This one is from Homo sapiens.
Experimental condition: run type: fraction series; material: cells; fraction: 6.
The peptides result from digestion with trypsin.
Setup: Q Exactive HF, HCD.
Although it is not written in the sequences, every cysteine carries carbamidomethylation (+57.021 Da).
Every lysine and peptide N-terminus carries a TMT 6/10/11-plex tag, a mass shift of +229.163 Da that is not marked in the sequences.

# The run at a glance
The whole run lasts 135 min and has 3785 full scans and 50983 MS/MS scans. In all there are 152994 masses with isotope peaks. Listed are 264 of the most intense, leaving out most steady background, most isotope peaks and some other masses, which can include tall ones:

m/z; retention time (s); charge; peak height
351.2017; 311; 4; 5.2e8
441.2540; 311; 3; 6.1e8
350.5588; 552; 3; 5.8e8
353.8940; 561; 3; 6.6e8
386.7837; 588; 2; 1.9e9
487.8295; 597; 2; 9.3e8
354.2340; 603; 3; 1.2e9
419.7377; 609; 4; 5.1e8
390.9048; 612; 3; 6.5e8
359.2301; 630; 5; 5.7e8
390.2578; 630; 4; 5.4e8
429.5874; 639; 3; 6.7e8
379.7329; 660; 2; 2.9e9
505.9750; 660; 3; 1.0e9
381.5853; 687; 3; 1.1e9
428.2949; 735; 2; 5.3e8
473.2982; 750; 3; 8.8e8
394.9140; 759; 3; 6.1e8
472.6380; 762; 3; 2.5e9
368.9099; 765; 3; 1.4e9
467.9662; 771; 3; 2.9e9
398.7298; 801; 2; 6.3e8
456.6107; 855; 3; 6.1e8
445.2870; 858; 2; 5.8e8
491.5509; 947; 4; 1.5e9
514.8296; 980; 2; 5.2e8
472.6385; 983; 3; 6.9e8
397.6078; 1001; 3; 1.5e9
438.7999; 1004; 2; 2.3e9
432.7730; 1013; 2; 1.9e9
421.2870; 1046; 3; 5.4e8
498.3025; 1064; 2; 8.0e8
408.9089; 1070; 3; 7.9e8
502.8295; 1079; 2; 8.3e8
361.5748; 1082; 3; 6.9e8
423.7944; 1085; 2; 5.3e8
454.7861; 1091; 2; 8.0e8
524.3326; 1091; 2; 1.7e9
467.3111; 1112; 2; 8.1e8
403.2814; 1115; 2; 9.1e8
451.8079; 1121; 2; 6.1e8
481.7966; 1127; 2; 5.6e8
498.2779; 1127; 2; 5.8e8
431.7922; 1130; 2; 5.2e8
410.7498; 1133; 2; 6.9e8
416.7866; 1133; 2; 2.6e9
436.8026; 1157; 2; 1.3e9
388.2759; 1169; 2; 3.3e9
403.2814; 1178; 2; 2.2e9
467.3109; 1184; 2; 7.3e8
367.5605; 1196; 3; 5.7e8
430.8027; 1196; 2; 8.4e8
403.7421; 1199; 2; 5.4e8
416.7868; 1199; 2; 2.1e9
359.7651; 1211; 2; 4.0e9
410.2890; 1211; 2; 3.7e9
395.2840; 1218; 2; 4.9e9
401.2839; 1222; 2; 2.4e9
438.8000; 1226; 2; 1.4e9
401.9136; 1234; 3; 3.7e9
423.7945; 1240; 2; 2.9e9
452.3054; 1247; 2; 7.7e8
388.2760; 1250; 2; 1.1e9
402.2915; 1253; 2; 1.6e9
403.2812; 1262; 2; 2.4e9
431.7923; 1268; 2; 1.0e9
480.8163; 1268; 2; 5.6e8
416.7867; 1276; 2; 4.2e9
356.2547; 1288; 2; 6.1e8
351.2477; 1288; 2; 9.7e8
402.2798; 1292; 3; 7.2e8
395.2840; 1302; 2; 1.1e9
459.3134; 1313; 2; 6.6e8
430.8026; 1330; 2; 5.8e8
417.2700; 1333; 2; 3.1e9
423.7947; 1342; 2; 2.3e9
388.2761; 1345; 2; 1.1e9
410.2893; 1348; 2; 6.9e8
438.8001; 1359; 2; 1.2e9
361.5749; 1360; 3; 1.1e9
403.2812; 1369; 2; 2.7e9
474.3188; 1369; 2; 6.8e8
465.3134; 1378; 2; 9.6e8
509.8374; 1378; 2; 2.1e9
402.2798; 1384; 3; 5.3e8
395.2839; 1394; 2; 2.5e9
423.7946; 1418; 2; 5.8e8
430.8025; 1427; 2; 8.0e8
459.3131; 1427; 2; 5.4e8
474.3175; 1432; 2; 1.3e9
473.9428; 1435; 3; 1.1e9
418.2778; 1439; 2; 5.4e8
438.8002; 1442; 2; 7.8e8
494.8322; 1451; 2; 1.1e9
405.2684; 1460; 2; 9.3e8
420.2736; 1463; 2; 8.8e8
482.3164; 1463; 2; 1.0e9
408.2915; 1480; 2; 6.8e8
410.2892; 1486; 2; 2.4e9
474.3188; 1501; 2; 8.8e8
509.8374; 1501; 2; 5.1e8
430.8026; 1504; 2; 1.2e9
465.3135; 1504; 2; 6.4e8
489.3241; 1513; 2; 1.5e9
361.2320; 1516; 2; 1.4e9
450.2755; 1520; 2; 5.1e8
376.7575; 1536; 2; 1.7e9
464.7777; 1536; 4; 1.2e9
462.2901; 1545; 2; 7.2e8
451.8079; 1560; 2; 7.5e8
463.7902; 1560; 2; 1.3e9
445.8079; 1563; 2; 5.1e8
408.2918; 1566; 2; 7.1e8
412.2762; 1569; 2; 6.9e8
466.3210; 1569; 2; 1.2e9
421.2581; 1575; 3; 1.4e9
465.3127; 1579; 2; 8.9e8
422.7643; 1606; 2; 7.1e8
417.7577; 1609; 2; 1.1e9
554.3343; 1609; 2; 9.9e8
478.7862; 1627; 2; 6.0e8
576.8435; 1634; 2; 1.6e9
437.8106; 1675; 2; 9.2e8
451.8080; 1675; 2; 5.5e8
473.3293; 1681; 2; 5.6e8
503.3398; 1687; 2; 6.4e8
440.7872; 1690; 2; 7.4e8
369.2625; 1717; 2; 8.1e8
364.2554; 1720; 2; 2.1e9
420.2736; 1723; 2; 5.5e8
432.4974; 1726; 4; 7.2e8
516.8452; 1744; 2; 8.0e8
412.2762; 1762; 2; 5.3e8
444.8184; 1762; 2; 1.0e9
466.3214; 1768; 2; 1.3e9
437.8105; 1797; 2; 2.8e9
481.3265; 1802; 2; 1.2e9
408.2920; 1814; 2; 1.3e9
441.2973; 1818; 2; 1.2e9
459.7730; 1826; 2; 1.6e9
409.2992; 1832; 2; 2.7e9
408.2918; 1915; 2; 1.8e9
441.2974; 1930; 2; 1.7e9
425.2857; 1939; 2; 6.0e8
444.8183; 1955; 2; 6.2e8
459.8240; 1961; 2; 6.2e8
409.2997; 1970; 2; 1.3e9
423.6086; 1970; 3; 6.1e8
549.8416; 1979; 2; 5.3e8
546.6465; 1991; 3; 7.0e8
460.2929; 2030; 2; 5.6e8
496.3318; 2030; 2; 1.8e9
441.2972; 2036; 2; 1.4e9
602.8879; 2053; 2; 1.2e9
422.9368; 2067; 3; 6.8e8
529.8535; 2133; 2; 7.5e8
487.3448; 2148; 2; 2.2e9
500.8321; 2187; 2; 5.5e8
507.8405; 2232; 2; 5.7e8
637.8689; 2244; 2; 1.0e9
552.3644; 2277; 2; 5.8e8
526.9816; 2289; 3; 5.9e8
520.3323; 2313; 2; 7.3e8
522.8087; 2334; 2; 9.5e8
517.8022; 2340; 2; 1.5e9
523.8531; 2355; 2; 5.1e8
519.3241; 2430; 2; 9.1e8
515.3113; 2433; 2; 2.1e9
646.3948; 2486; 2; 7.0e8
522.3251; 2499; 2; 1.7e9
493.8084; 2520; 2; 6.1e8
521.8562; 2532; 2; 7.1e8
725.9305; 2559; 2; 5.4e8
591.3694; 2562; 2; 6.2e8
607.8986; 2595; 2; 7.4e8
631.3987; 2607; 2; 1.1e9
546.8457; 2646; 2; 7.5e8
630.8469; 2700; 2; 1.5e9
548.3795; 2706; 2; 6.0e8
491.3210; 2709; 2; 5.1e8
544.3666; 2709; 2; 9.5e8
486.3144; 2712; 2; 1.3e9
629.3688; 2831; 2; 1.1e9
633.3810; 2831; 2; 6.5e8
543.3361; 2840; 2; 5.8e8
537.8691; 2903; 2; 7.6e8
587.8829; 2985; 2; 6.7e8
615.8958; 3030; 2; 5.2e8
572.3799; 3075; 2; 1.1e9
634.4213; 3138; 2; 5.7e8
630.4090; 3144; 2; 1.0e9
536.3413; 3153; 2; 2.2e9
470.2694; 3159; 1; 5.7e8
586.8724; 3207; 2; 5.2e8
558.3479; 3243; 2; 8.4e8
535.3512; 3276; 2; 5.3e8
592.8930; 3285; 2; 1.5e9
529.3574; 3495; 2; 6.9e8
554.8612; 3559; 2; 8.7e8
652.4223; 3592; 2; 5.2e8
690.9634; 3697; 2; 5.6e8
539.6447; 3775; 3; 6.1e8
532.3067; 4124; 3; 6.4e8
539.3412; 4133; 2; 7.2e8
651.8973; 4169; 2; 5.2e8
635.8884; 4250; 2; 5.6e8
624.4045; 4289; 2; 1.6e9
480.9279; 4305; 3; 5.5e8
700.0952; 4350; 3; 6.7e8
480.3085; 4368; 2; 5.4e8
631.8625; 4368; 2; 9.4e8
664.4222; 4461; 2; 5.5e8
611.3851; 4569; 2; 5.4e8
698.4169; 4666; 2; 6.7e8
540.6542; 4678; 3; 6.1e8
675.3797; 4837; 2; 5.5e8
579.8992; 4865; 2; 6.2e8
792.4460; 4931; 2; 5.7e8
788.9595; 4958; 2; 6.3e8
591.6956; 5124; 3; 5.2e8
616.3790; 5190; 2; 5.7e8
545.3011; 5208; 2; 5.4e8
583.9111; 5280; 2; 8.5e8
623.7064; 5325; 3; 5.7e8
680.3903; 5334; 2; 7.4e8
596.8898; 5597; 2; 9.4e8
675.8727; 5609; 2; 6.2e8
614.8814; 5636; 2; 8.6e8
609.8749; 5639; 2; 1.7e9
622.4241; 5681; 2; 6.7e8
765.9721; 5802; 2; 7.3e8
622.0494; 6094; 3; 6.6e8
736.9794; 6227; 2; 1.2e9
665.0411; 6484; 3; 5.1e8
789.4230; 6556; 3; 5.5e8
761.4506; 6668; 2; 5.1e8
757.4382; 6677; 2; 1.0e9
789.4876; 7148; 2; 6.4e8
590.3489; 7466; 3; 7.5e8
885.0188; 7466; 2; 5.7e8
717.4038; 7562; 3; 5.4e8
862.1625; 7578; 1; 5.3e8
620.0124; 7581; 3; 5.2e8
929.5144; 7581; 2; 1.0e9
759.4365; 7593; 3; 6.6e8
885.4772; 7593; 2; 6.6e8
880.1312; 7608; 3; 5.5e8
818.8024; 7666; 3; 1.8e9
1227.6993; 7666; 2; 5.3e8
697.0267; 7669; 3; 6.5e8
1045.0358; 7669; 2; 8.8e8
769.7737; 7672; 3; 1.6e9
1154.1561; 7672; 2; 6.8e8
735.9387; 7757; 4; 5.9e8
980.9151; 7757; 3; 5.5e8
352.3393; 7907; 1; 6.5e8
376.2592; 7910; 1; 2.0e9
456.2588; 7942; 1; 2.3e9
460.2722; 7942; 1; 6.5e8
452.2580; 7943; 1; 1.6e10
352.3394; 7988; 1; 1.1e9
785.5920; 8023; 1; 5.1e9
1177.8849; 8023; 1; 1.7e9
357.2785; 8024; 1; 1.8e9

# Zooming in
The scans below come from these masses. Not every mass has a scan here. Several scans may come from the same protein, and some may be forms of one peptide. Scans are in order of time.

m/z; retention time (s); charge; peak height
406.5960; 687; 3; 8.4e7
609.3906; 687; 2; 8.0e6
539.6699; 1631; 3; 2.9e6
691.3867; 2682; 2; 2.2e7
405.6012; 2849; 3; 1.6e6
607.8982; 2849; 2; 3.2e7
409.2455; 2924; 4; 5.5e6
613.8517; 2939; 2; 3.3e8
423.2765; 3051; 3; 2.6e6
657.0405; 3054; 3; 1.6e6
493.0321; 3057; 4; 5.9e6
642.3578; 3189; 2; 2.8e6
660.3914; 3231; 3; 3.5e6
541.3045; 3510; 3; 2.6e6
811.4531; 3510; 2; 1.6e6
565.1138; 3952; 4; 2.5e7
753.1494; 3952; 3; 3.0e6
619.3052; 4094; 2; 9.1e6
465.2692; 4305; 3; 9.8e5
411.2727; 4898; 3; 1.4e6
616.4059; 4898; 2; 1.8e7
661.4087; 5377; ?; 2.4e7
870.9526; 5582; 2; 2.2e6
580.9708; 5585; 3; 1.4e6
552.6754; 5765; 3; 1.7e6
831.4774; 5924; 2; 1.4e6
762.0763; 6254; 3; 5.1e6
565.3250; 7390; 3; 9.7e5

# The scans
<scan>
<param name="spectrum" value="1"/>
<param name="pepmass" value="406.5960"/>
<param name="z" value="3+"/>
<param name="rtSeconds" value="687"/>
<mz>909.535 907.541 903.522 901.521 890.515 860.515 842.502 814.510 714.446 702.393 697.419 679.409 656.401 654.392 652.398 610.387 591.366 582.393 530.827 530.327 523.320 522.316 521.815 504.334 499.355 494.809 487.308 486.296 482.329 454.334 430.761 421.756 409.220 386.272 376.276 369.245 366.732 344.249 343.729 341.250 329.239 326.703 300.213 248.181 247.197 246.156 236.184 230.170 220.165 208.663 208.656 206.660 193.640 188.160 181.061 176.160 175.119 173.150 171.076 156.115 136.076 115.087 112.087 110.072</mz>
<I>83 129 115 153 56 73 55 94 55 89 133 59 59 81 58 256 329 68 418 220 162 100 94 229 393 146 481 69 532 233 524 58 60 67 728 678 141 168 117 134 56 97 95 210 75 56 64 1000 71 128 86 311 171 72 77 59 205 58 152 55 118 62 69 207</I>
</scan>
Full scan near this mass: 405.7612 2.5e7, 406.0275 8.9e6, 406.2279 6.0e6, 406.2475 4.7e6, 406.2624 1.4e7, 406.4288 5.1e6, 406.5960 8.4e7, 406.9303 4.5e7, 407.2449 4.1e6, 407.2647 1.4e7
Proposed peptide: IRQSGAK [very likely]; else RIQSGAK [long shot]
Interpreted peaks for the leading candidate:
112.087	immonium R-17
230.170	intact tag
376.276	y1
421.756	b6^2
482.329	b2-17
487.308	y3-17
499.355	b2
504.334	y3
591.366	y4
610.387	b3-17
697.419	b4-17
702.393	y5-17
714.446	b4
814.510	a6
842.502	b6

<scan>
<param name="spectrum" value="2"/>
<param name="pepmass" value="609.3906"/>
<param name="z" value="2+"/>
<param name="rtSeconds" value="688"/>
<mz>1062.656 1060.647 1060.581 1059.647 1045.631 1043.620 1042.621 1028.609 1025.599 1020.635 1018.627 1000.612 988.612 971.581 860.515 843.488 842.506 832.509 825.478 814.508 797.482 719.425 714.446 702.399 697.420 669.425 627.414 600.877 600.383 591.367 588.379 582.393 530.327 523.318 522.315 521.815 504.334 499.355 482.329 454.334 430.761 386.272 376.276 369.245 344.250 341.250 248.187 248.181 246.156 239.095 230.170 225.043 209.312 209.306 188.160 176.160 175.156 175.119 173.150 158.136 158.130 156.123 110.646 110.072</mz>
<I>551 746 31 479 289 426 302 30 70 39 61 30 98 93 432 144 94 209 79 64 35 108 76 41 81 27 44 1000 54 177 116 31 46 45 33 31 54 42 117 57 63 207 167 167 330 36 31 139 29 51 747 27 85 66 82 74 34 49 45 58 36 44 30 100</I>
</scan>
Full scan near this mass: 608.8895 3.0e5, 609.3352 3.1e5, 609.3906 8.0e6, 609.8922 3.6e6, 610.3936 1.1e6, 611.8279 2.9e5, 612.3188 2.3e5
Proposed peptide: IRQSGAK [toss-up]; else RIQSGAK [toss-up]
Interpreted peaks for the leading candidate:
230.170	intact tag
376.276	y1
482.329	b2-17
499.355	b2
504.334	y3
591.367	y4
600.383	parent-18^2
600.877	parent-17^2
627.414	b3
697.420	b4-17
702.399	y5-17
714.446	b4
719.425	y5
814.508	a6
825.478	b6-17
842.506	b6

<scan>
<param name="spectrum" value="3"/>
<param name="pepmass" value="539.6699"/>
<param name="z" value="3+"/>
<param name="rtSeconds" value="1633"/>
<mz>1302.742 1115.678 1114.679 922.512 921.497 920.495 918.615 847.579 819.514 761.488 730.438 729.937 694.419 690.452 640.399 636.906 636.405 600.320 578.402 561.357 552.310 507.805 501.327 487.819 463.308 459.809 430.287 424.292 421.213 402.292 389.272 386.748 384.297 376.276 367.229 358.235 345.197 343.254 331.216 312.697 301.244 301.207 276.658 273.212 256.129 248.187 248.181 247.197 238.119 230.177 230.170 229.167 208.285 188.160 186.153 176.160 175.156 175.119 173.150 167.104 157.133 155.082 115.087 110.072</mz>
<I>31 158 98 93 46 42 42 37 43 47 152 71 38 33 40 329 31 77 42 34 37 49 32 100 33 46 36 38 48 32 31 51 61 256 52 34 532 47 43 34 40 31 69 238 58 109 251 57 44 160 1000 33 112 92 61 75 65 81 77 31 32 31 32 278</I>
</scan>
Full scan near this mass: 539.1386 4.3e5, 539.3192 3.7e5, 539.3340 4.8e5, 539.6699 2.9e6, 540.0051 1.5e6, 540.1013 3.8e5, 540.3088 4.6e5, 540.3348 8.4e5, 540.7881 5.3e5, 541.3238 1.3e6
Proposed peptide: DPGTVANKK [near certain]
Interpreted peaks:
230.170	intact tag
238.119	internal PGT-18
256.129	internal PGT
345.197	b1
376.276	y1
424.292	y3^2
459.809	y4^2
600.320	b4
636.906	y8^2
847.579	y3
918.615	y4

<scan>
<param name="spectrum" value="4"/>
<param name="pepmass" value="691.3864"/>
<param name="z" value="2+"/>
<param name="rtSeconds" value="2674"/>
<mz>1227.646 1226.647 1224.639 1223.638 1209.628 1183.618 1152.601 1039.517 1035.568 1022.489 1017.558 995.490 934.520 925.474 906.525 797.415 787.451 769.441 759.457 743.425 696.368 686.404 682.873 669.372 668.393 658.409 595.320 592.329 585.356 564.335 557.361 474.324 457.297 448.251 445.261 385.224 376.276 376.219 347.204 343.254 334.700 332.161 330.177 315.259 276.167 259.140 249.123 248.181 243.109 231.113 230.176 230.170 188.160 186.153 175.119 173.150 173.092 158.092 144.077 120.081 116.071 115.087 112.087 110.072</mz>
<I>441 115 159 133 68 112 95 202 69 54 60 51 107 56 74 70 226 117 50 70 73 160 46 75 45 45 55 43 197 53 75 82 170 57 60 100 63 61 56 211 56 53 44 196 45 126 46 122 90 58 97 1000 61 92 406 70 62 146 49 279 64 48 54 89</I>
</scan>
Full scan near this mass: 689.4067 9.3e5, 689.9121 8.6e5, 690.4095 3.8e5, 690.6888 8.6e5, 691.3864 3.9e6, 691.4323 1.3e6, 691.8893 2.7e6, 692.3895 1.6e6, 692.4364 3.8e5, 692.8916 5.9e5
Proposed peptide: LNQTTFTATR [near certain]
Interpreted peaks:
112.087	immonium R-17
120.081	immonium F
158.092	y1-17
173.092	internal TA
175.119	y1
230.170	intact tag
231.113	internal TF-18
243.109	internal NQ
249.123	internal TF
259.140	y2-17
276.167	y2
315.259	a1
330.177	y3-17
343.254	b1
347.204	y3
448.251	y4
457.297	b2
557.361	a3
585.356	b3
595.320	y5
658.409	a4
668.393	b4-18
669.372	b4-17
682.873	parent-17^2
686.404	b4
696.368	y6
759.457	a5
769.441	b5-18
787.451	b5
797.415	y7
906.525	a6
925.474	y8
934.520	b6
1017.558	b7-18
1022.489	y9-17
1035.568	b7
1039.517	y9

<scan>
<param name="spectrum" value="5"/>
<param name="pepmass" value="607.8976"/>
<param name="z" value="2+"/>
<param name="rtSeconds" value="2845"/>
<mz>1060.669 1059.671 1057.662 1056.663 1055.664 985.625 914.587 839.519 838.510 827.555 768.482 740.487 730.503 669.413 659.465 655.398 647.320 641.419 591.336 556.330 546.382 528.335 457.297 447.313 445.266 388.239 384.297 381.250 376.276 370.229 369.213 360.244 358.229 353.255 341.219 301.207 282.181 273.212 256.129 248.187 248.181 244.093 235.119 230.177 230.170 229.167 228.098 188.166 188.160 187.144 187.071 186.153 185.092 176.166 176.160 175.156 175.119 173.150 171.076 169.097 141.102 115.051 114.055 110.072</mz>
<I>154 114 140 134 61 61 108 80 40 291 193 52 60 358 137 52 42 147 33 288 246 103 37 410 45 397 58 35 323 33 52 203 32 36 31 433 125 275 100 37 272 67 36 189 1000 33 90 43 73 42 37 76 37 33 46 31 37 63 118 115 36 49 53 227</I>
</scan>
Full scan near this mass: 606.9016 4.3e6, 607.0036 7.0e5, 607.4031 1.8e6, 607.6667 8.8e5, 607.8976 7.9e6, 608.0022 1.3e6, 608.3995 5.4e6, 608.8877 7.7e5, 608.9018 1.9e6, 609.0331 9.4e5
Proposed peptide: ASPALVAK [near certain]
Interpreted peaks:
141.102	internal PA-28
169.097	internal PA
185.092	internal SP
230.170	intact tag
256.129	internal SPA
273.212	a1
282.181	internal PAL
301.207	b1
360.244	a2
369.213	internal SPAL
370.229	b2-18
376.276	y1
381.250	internal PALV
388.239	b2
447.313	y2
457.297	a3
528.335	a4
546.382	y3
556.330	b4
641.419	a5
659.465	y4
669.413	b5
730.503	y5
740.487	a6
768.482	b6
827.555	y6
839.519	b7
914.587	y7

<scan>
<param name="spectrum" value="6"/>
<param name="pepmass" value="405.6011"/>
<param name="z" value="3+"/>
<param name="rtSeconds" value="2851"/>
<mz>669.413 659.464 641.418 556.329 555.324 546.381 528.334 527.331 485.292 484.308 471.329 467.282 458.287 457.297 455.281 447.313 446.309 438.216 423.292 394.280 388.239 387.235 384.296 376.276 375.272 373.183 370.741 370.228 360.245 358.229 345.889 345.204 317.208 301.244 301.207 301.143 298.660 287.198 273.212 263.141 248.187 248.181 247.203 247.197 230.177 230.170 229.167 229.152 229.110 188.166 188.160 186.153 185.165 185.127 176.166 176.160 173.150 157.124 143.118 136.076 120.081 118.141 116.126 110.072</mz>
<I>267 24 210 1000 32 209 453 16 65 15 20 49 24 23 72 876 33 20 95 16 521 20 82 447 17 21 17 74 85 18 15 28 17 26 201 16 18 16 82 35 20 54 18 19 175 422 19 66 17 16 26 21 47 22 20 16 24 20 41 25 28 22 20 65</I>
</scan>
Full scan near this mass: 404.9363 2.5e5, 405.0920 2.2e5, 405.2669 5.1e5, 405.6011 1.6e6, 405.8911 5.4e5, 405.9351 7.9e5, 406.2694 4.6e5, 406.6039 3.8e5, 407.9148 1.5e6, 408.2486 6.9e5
The same neutral mass as scan 5, at another charge and at about the same time. The peaks in common include scan 5's b1, b2, b4, b5, y1, y2, y3 and y4.
Proposed peptide: ASPALVAK [near certain]
Interpreted peaks:
185.127	internal AL
230.170	intact tag
273.212	a1
301.207	b1
360.245	a2
370.228	b2-18
376.276	y1
388.239	b2
447.313	y2
457.297	a3
467.282	b3-18
485.292	b3
528.334	a4
546.381	y3
556.329	b4
641.418	a5
659.464	y4
669.413	b5

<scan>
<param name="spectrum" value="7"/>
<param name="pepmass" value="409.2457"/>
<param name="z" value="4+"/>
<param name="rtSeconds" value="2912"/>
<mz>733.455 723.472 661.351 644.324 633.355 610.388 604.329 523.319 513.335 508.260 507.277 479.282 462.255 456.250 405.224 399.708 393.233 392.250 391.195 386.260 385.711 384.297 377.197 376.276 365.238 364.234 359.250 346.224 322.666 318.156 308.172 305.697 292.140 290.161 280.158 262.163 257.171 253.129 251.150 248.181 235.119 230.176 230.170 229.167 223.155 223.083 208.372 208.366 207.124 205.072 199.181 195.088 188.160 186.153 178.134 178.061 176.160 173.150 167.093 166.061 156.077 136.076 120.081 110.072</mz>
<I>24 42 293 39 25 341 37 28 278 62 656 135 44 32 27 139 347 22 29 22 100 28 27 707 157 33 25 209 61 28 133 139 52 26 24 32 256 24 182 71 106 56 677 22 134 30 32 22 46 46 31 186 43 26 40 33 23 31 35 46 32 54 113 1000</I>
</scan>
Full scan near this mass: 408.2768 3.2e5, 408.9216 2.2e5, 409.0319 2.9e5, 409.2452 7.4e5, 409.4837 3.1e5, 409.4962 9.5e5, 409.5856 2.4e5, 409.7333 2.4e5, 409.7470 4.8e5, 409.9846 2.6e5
Proposed peptide: YNPGHLLPHK [near certain]
Interpreted peaks:
110.072	immonium H
136.076	immonium Y
167.093	internal GH-28
195.088	internal GH
207.124	internal PH-28
223.155	internal HL-28
230.170	intact tag
235.119	internal PH
251.150	internal HL
257.171	y2^2
292.140	internal PGH
305.697	y3^2
308.172	internal GHL
359.250	y1-17
364.234	internal HLL
365.238	a1
376.276	y1
391.195	b5-17^2
393.233	b1
399.708	b5^2
405.224	internal PGHL
456.250	b6^2
479.282	a2
507.277	b2
513.335	y2
604.329	b3
610.388	y3
633.355	a4
644.324	b4-17
661.351	b4
723.472	y4

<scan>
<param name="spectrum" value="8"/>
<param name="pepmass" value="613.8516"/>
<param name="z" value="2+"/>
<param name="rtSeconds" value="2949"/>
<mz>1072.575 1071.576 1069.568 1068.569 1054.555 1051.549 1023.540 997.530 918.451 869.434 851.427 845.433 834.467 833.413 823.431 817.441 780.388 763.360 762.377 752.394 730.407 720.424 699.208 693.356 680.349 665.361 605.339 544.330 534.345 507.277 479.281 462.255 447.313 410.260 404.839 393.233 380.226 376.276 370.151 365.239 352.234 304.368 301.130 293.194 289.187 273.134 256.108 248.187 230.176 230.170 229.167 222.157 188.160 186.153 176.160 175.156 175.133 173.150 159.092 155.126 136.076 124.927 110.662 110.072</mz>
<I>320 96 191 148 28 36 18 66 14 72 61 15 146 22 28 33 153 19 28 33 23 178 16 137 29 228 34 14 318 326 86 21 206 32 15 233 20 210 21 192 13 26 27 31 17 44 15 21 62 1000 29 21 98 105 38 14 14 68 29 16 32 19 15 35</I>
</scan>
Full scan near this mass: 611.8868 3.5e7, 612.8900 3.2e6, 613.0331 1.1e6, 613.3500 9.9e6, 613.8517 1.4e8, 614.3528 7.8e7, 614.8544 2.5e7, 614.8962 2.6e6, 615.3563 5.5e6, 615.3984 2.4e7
Proposed peptide: unassigned

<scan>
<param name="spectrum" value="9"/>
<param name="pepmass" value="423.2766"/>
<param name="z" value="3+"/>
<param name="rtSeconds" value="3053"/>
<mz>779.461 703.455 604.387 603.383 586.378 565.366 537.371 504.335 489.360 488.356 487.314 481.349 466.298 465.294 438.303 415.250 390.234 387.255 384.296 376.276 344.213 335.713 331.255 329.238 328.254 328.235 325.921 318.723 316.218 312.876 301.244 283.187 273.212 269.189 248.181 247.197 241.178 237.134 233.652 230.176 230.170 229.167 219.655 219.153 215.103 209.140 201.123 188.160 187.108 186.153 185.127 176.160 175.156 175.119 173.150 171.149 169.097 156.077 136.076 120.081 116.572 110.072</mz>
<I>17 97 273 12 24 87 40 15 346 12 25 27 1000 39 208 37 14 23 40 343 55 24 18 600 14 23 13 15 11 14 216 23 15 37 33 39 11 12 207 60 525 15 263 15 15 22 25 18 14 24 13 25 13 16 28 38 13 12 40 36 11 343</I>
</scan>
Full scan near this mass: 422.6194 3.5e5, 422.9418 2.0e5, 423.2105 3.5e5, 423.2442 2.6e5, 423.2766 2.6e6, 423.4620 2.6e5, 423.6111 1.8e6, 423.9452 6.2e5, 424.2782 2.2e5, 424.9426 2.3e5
Proposed peptide: VHVVDLK [near certain]
Interpreted peaks:
110.072	immonium H
187.108	internal VD-28
209.140	internal HV-28
215.103	internal VD
230.170	intact tag
233.652	b2^2
237.134	internal HV
283.187	b3^2
301.244	a1
329.238	b1
376.276	y1
390.234	b5^2
438.303	a2
466.298	b2
489.360	y2
537.371	a3
565.366	b3
586.378	y3-18
604.387	y3
703.455	y4
779.461	b5

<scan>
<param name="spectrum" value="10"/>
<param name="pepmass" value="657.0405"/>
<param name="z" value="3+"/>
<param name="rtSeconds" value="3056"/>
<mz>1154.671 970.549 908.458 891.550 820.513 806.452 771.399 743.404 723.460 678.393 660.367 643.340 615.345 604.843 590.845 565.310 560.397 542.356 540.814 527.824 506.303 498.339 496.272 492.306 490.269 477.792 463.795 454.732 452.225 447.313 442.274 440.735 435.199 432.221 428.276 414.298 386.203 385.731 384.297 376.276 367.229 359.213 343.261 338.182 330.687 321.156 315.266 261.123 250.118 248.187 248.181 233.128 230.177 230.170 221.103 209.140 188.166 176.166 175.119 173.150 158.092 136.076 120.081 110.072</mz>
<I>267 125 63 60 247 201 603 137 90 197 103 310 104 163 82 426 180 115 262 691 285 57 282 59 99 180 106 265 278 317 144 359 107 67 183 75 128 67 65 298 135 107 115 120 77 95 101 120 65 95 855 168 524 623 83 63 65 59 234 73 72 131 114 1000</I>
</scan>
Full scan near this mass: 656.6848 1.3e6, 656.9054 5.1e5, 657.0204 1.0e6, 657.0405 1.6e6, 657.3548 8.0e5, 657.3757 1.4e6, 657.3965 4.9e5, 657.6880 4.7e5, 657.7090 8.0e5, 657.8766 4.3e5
Proposed peptide: EHFQHVAAPYIAK [near certain]
Interpreted peaks:
110.072	immonium H
120.081	immonium F
136.076	immonium Y
230.170	intact tag
359.213	b1
376.276	y1
386.203	b4^2
447.313	y2
454.732	b5^2
496.272	b2
560.397	y3
615.345	a3
643.340	b3
723.460	y4
743.404	a4
771.399	b4
820.513	y5
891.550	y6
908.458	b5

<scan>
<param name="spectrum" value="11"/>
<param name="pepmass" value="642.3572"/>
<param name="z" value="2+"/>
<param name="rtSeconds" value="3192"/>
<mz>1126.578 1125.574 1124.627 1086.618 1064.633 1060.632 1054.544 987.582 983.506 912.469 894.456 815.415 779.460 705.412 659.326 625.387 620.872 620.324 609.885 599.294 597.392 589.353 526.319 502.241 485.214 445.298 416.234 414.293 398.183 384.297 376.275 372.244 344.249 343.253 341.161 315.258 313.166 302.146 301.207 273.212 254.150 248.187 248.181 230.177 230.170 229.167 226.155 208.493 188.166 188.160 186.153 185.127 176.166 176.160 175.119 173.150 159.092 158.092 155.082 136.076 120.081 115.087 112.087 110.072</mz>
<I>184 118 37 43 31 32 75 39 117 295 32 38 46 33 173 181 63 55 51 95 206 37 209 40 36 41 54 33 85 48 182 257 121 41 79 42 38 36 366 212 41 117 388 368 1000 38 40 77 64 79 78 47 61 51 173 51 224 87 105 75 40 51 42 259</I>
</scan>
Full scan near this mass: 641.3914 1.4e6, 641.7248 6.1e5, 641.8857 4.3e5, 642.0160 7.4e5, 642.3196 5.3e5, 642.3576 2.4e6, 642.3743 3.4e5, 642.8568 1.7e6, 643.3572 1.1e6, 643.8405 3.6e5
Proposed peptide: AAPGVPGWGSR [near certain]
Interpreted peaks:
112.087	immonium R-17
158.092	y1-17
159.092	immonium W
175.119	y1
230.170	intact tag
254.150	internal PGV
273.212	a1
301.207	b1
302.146	y3-17
341.161	internal PGW
344.249	a2
372.244	b2
398.183	internal PGWG
485.214	internal PGWGS
526.319	b4
597.392	a5
625.387	b5
659.326	y6
779.460	b7
815.415	y8
894.456	y9-18
912.469	y9
983.506	y10

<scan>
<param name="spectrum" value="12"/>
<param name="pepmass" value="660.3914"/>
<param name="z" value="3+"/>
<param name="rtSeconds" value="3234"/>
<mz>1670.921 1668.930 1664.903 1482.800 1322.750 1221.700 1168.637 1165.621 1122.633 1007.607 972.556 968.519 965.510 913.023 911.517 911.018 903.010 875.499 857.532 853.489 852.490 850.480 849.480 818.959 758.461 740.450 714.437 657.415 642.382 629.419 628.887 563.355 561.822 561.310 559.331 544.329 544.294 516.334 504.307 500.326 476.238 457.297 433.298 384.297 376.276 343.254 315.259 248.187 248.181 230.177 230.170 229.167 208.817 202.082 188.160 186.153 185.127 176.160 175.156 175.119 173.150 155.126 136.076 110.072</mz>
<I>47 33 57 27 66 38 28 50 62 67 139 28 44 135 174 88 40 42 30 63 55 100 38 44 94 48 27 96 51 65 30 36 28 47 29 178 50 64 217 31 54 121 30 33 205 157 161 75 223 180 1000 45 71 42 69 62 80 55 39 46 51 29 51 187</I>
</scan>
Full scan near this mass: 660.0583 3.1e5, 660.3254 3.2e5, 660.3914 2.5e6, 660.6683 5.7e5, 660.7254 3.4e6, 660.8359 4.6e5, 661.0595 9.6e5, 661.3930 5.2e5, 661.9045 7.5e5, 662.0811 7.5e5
Proposed peptide: INSITVDNCKK [near certain]
Interpreted peaks:
230.170	intact tag
315.259	a1
343.254	b1
376.276	y1
457.297	b2
504.307	y4^2
516.334	a3
544.329	b3
561.822	y5^2
629.419	a4
657.415	b4
740.450	b5-18
758.461	b5
818.959	y10^2
857.532	b6
972.556	b7
1007.607	y4
1122.633	y5
1221.700	y6
1322.750	y7

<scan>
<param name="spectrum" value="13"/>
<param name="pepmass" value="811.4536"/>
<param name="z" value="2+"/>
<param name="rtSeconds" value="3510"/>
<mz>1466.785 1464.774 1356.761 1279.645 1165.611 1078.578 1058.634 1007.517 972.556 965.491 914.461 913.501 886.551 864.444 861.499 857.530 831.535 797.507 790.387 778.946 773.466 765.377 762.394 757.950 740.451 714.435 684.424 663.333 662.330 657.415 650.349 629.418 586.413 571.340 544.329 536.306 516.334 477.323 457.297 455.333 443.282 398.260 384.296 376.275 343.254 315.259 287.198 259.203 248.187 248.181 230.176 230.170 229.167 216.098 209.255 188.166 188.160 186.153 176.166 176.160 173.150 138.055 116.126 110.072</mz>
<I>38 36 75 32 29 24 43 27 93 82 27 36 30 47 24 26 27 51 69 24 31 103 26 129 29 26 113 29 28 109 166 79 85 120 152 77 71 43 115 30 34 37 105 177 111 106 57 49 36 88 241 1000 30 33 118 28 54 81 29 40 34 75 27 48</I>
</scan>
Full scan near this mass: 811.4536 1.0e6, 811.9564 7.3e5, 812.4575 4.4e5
Against scan 12, the neutral mass is about 357.26 Da lighter. Shared peaks include that scan's b1, b2, b3, b4, b6, b7 and y1. Shifted by that mass: that scan's y4 to 650.349 (y3 here), y5 to 765.377 (y4 here), y6 to 864.444 (y5 here), y7 to 965.491 (y6 here).
Proposed peptide: INSITVDNCK [near certain]
Interpreted peaks:
230.170	intact tag
315.259	a1
343.254	b1
376.275	y1
457.297	b2
516.334	a3
536.306	y2
544.329	b3
629.418	a4
650.349	y3
657.415	b4
740.451	b5-18
765.377	y4
857.530	b6
864.444	y5
965.491	y6
972.556	b7
1078.578	y7
1165.611	y8
1279.645	y9

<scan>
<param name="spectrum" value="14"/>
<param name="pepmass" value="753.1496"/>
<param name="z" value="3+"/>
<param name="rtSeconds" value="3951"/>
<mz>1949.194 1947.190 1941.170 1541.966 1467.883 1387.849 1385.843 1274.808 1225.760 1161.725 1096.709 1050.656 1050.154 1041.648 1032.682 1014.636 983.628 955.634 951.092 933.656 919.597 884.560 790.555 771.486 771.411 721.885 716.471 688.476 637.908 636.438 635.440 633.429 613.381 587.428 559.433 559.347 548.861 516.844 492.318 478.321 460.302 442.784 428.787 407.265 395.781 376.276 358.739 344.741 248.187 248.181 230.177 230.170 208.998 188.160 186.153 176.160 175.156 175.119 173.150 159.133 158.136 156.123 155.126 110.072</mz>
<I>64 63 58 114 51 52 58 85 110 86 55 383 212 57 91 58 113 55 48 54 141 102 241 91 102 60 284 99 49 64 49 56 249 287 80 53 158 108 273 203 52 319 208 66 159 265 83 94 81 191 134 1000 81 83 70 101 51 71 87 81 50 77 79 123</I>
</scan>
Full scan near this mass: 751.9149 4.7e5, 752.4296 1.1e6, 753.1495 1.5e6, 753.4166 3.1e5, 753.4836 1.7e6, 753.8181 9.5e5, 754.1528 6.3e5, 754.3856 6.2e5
Proposed peptide: KEPAVLELEGKK [near certain]
Interpreted peaks:
230.170	intact tag
358.739	b2^2
376.276	y1
395.781	y3^2
407.265	b3^2
442.784	b4^2
460.302	y4^2
492.318	b5^2
516.844	y5^2
548.861	b6^2
559.433	a1
587.428	b1
613.381	b7^2
637.908	y7^2
688.476	a2
716.471	b2
771.486	y10^2
790.555	y3
884.560	b4
919.597	y4
955.634	a5
983.628	b5
1032.682	y5
1096.709	b6
1161.725	y6
1225.760	b7
1274.808	y7
1467.883	b9
1541.966	y10

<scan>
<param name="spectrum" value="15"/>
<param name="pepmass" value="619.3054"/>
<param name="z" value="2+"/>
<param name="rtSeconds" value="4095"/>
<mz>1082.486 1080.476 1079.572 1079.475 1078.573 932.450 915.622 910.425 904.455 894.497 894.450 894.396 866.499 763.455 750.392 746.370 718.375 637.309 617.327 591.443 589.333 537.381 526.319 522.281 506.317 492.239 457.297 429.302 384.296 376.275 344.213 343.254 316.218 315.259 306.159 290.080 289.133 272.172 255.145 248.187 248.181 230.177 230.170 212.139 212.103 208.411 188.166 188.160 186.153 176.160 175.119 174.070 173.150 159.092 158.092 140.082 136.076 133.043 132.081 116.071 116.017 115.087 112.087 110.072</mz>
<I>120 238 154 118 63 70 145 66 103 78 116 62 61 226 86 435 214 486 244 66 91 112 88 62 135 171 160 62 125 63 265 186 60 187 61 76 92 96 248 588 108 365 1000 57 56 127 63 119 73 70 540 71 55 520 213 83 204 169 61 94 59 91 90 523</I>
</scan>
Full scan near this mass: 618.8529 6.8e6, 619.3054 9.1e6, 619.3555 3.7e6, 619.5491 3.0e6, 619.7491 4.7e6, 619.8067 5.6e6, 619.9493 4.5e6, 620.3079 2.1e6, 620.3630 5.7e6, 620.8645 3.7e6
Proposed peptide: NLCEWMR [near certain]
Interpreted peaks:
112.087	immonium R-17
133.043	immonium C(cam)
158.092	y1-17
159.092	immonium W
175.119	y1
230.170	intact tag
289.133	y2-17
306.159	y2
316.218	a1
344.213	b1
429.302	a2
457.297	b2
492.239	y3
589.333	a3
617.327	b3
718.375	a4
746.370	b4
894.396	y6
904.455	a5
932.450	b5

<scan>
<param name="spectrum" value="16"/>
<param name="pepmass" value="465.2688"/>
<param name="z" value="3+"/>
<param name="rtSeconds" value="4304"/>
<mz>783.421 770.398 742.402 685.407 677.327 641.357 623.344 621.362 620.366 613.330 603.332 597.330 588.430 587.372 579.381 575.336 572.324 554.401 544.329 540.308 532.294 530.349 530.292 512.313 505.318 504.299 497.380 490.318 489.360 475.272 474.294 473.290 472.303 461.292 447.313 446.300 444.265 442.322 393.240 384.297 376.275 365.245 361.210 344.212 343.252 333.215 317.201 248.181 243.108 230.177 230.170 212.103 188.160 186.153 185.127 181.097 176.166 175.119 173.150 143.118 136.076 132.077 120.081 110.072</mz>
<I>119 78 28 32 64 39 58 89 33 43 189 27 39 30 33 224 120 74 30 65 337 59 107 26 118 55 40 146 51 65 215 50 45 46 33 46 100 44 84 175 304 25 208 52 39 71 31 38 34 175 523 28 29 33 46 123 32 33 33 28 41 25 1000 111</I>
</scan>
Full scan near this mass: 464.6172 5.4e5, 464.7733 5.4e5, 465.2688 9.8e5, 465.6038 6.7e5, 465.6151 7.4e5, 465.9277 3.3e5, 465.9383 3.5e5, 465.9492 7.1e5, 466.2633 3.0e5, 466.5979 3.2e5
Proposed peptide: MIFEGPNK [near certain]
Interpreted peaks:
120.081	immonium F
230.170	intact tag
333.215	a1
361.210	b1
376.275	y1
446.300	a2
473.290	y2-17
474.294	b2
490.318	y2
587.372	y3
621.362	b3

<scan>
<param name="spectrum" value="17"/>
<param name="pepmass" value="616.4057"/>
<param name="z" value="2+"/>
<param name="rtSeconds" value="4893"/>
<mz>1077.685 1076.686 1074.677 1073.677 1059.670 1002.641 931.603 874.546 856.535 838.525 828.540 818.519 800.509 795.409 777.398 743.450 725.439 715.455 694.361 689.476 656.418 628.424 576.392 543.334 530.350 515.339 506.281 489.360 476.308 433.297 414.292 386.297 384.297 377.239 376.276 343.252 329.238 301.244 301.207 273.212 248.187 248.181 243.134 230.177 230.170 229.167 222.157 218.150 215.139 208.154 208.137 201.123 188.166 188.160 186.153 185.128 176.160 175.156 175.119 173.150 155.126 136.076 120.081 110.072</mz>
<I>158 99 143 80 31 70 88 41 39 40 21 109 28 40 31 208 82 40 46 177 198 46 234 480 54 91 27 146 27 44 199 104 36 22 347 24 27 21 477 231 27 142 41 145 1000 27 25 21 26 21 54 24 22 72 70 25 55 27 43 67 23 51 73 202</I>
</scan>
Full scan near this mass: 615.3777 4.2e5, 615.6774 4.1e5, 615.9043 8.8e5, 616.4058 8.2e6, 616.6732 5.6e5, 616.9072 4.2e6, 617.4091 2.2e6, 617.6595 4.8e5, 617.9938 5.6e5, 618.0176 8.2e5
Proposed peptide: AIELSLK [near certain]
Interpreted peaks:
201.123	internal LS
215.139	internal IE-28
230.170	intact tag
243.134	internal IE
273.212	a1
301.207	b1
376.276	y1
386.297	a2
414.292	b2
489.360	y2
515.339	a3
543.334	b3
576.392	y3
628.424	a4
656.418	b4
689.476	y4
715.455	a5
725.439	b5-18
743.450	b5
800.509	y5-18
818.519	y5
828.540	a6
838.525	b6-18
856.535	b6
931.603	y6

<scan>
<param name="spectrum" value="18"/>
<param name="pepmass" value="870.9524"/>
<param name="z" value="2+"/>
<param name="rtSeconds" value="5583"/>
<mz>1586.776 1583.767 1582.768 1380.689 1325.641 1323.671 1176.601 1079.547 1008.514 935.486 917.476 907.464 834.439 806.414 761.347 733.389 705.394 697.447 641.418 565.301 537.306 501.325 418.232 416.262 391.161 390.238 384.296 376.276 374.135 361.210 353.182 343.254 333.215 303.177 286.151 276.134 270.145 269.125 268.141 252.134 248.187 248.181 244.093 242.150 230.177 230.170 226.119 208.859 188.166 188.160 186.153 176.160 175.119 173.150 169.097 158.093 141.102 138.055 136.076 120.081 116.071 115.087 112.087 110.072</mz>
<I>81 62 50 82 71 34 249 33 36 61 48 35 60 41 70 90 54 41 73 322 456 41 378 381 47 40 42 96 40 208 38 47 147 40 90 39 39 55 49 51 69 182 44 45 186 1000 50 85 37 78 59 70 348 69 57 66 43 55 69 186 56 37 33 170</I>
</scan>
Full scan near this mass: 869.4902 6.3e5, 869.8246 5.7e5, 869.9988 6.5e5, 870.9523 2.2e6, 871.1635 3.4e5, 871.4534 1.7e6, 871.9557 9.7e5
Proposed peptide: MGFPATTFQDIQR [near certain]
Interpreted peaks:
112.087	immonium R-17
120.081	immonium F
141.102	internal PA-28
158.093	y1-17
169.097	internal PA
175.119	y1
230.170	intact tag
242.150	internal IQ
244.093	internal QD
252.134	internal PAT-18
270.145	internal PAT
276.134	internal FQ
286.151	y2-17
303.177	y2
333.215	a1
361.210	b1
390.238	a2
391.161	internal FQD
416.262	y3
418.232	b2
537.306	a3
565.301	b3
705.394	a5
733.389	b5
806.414	y6
834.439	b6
907.464	y7
917.476	b7-18
935.486	b7
1008.514	y8
1079.547	y9
1176.601	y10
1323.671	y11
1325.641	b10
1380.689	y12

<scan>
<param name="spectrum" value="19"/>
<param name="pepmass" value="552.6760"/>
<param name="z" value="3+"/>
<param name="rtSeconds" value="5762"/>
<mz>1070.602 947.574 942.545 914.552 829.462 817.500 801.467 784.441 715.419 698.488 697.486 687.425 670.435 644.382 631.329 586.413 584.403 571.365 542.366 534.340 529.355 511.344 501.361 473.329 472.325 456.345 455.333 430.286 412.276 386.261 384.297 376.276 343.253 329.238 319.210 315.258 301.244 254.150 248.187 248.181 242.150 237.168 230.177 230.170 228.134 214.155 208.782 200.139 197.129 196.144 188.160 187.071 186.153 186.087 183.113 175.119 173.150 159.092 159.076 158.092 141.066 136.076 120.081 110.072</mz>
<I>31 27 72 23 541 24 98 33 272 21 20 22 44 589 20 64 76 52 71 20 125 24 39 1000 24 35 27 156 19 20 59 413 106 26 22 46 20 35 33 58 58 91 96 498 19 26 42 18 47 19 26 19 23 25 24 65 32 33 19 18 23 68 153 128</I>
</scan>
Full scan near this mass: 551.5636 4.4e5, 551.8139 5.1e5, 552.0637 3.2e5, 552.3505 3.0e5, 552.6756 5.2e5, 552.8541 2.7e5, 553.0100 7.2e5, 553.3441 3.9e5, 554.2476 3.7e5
Proposed peptide: LSVDANLQIPK [near certain]
Interpreted peaks:
158.092	internal AN-28
159.076	internal DA-28
186.087	internal AN
187.071	internal DA
200.139	internal NL-28
214.155	internal LQ-28
228.134	internal NL
230.170	intact tag
237.168	y2^2
242.150	internal LQ
315.258	a1
343.253	b1
376.276	y1
412.276	b2-18
430.286	b2
473.329	y2
501.361	a3
511.344	b3-18
529.355	b3
586.413	y3
644.382	b4
687.425	a5
715.419	b5
801.467	a6
829.462	b6
914.552	a7
942.545	b7
1070.602	b8

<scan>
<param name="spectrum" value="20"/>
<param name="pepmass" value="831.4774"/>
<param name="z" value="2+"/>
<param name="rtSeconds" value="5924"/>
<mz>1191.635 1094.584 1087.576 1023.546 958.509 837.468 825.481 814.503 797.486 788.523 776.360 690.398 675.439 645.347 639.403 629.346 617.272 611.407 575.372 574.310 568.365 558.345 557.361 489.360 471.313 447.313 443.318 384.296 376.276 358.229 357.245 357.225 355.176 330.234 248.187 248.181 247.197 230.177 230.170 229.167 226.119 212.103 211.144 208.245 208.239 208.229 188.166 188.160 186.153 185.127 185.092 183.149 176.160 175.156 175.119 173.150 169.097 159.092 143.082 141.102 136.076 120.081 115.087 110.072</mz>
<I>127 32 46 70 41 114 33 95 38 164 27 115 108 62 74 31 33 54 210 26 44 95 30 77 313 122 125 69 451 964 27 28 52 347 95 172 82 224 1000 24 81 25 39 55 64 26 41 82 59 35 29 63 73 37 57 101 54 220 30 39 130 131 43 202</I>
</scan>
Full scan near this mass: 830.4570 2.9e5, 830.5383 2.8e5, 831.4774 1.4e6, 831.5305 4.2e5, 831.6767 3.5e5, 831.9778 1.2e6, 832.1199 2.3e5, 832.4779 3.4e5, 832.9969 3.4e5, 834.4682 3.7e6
Proposed peptide: QLPAWFDQAK [near certain]
Interpreted peaks:
120.081	immonium F
141.102	internal PA-28
159.092	immonium W
169.097	internal PA
183.149	internal LP-28
211.144	internal LP
230.170	intact tag
330.234	a1
355.176	internal PAW
358.229	b1
376.276	y1
443.318	a2
447.313	y2
471.313	b2
557.361	y3-18
558.345	y3-17
568.365	b3
575.372	y3
611.407	a4
617.272	internal PAWFD
639.403	b4
690.398	y4
797.486	a5
825.481	b5
837.468	y5
1023.546	y6
1087.576	b7
1094.584	y7
1191.635	y8

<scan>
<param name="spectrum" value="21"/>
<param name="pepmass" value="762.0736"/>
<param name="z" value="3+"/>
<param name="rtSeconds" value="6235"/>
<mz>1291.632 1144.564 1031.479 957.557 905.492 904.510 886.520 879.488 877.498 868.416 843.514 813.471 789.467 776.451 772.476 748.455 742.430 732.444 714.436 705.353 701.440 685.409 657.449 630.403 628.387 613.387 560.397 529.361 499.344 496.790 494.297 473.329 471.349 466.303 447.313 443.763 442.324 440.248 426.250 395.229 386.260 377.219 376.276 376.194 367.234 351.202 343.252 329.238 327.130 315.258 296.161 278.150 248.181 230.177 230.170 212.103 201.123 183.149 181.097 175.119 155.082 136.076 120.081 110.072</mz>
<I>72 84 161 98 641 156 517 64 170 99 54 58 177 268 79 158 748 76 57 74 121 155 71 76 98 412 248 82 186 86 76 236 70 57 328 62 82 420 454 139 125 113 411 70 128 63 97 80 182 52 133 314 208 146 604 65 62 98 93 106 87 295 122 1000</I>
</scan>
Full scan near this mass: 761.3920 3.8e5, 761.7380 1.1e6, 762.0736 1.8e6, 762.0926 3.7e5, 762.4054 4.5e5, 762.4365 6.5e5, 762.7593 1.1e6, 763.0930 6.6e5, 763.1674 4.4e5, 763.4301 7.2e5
Proposed peptide: LVGEGGHLFLYYTVENSR at M+1 [near certain]
Interpreted peaks:
110.072	immonium H
120.081	immonium F
136.076	immonium Y
175.119	y1
230.170	intact tag
315.258	a1
343.252	b1
376.194	y3
440.248	b7^2
442.324	b2
471.349	a3
496.790	b8^2
499.344	b3
628.387	b4
685.409	b5
705.353	y6
714.436	a6
742.430	b6
868.416	y7
879.488	b7
1031.479	y8
1144.564	y9
1291.632	y10

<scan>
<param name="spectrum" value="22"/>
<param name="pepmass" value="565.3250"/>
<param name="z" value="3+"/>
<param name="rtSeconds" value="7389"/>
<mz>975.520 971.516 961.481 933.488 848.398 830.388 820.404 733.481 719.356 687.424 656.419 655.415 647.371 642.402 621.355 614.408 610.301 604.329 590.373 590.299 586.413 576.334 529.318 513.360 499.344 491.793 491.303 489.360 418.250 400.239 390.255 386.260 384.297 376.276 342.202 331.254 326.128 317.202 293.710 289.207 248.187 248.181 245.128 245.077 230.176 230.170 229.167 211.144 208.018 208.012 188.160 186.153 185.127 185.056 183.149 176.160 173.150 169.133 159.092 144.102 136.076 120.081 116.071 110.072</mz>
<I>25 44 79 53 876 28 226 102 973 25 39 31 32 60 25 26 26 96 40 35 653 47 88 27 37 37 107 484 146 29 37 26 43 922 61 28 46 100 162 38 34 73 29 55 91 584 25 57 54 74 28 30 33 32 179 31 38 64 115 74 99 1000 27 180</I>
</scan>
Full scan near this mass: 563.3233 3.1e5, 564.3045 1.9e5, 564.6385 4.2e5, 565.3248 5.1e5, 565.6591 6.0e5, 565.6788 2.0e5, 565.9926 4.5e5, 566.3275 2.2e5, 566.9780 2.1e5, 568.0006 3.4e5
Proposed peptide: STWDEIFPLK [near certain]
Interpreted peaks:
120.081	immonium F
159.092	immonium W
183.149	internal PL-28
211.144	internal PL
230.170	intact tag
245.077	internal DE
245.128	internal FP
289.207	a1
293.710	y3^2
317.202	b1
376.276	y1
390.255	a2
400.239	b2-18
418.250	b2
489.360	y2
576.334	a3
586.413	y3
604.329	b3
719.356	b4
733.481	y4
820.404	a5
830.388	b5-18
848.398	b5
933.488	a6
961.481	b6

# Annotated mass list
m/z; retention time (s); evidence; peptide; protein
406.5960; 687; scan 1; IRQSGAK; PCF11
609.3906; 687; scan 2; IRQSGAK (only a guess); PCF11, if the peptide is right
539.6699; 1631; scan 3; DPGTVANKK; STAM
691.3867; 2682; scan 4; LNQTTFTATR; MT-CO2
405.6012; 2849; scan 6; ASPALVAK; STAM
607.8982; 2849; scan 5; ASPALVAK; STAM
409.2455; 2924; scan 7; YNPGHLLPHK; FUCA2
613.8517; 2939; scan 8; unlabelled; -
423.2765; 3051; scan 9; VHVVDLK; USP47
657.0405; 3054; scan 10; EHFQHVAAPYIAK; ADNP
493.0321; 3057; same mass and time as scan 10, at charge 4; EHFQHVAAPYIAK; ADNP
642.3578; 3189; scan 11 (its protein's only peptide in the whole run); AAPGVPGWGSR; RILP (rests on one peptide)
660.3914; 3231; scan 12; INSITVDNCKK; CAP1
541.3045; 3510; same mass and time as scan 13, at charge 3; INSITVDNCK; CAP1
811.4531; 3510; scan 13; INSITVDNCK; CAP1
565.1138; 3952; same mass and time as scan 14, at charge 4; KEPAVLELEGKK; CAP1
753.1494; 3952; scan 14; KEPAVLELEGKK; CAP1
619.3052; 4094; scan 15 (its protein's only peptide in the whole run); NLCEWMR; CDX2 (rests on one peptide)
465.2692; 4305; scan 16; MIFEGPNK; PCF11
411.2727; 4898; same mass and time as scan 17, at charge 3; AIELSLK; STAM
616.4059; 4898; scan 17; AIELSLK; STAM
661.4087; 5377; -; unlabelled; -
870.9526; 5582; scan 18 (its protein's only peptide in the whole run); MGFPATTFQDIQR; COG4 (rests on one peptide)
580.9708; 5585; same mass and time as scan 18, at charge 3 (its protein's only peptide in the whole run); MGFPATTFQDIQR; COG4 (rests on one peptide)
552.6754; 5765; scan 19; LSVDANLQIPK; PCF11
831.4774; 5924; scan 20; QLPAWFDQAK; FUCA2
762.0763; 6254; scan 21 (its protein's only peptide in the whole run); LVGEGGHLFLYYTVENSR at M+1; RIOX1 (rests on one peptide)
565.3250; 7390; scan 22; STWDEIFPLK; PCF11

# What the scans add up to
- Scans 1, 16, 19 and 22: 4 peptides of Pre-mRNA cleavage complex 2 protein Pcf11 (PCF11, O94913). These scans cover residues 120-129, 521-527, 644-654 and 768-775 of its 1555 residues. Scan 2 may belong here too.
- Scans 3, 5, 6 and 17: 3 peptides of Signal transducing adapter molecule 1 (STAM, Q92783). These scans cover residues 155-171 and 179-185 of its 540 residues.
- Scans 7 and 20: 2 peptides of Plasma alpha-L-fucosidase (FUCA2, Q9BTY2). These scans cover residues 45-54 and 281-290 of its 467 residues.
- Scans 12, 13 and 14: 3 peptides of Adenylyl cyclase-associated protein 1 (CAP1, Q01518). These scans cover residues 317-328 and 367-377 of its 475 residues.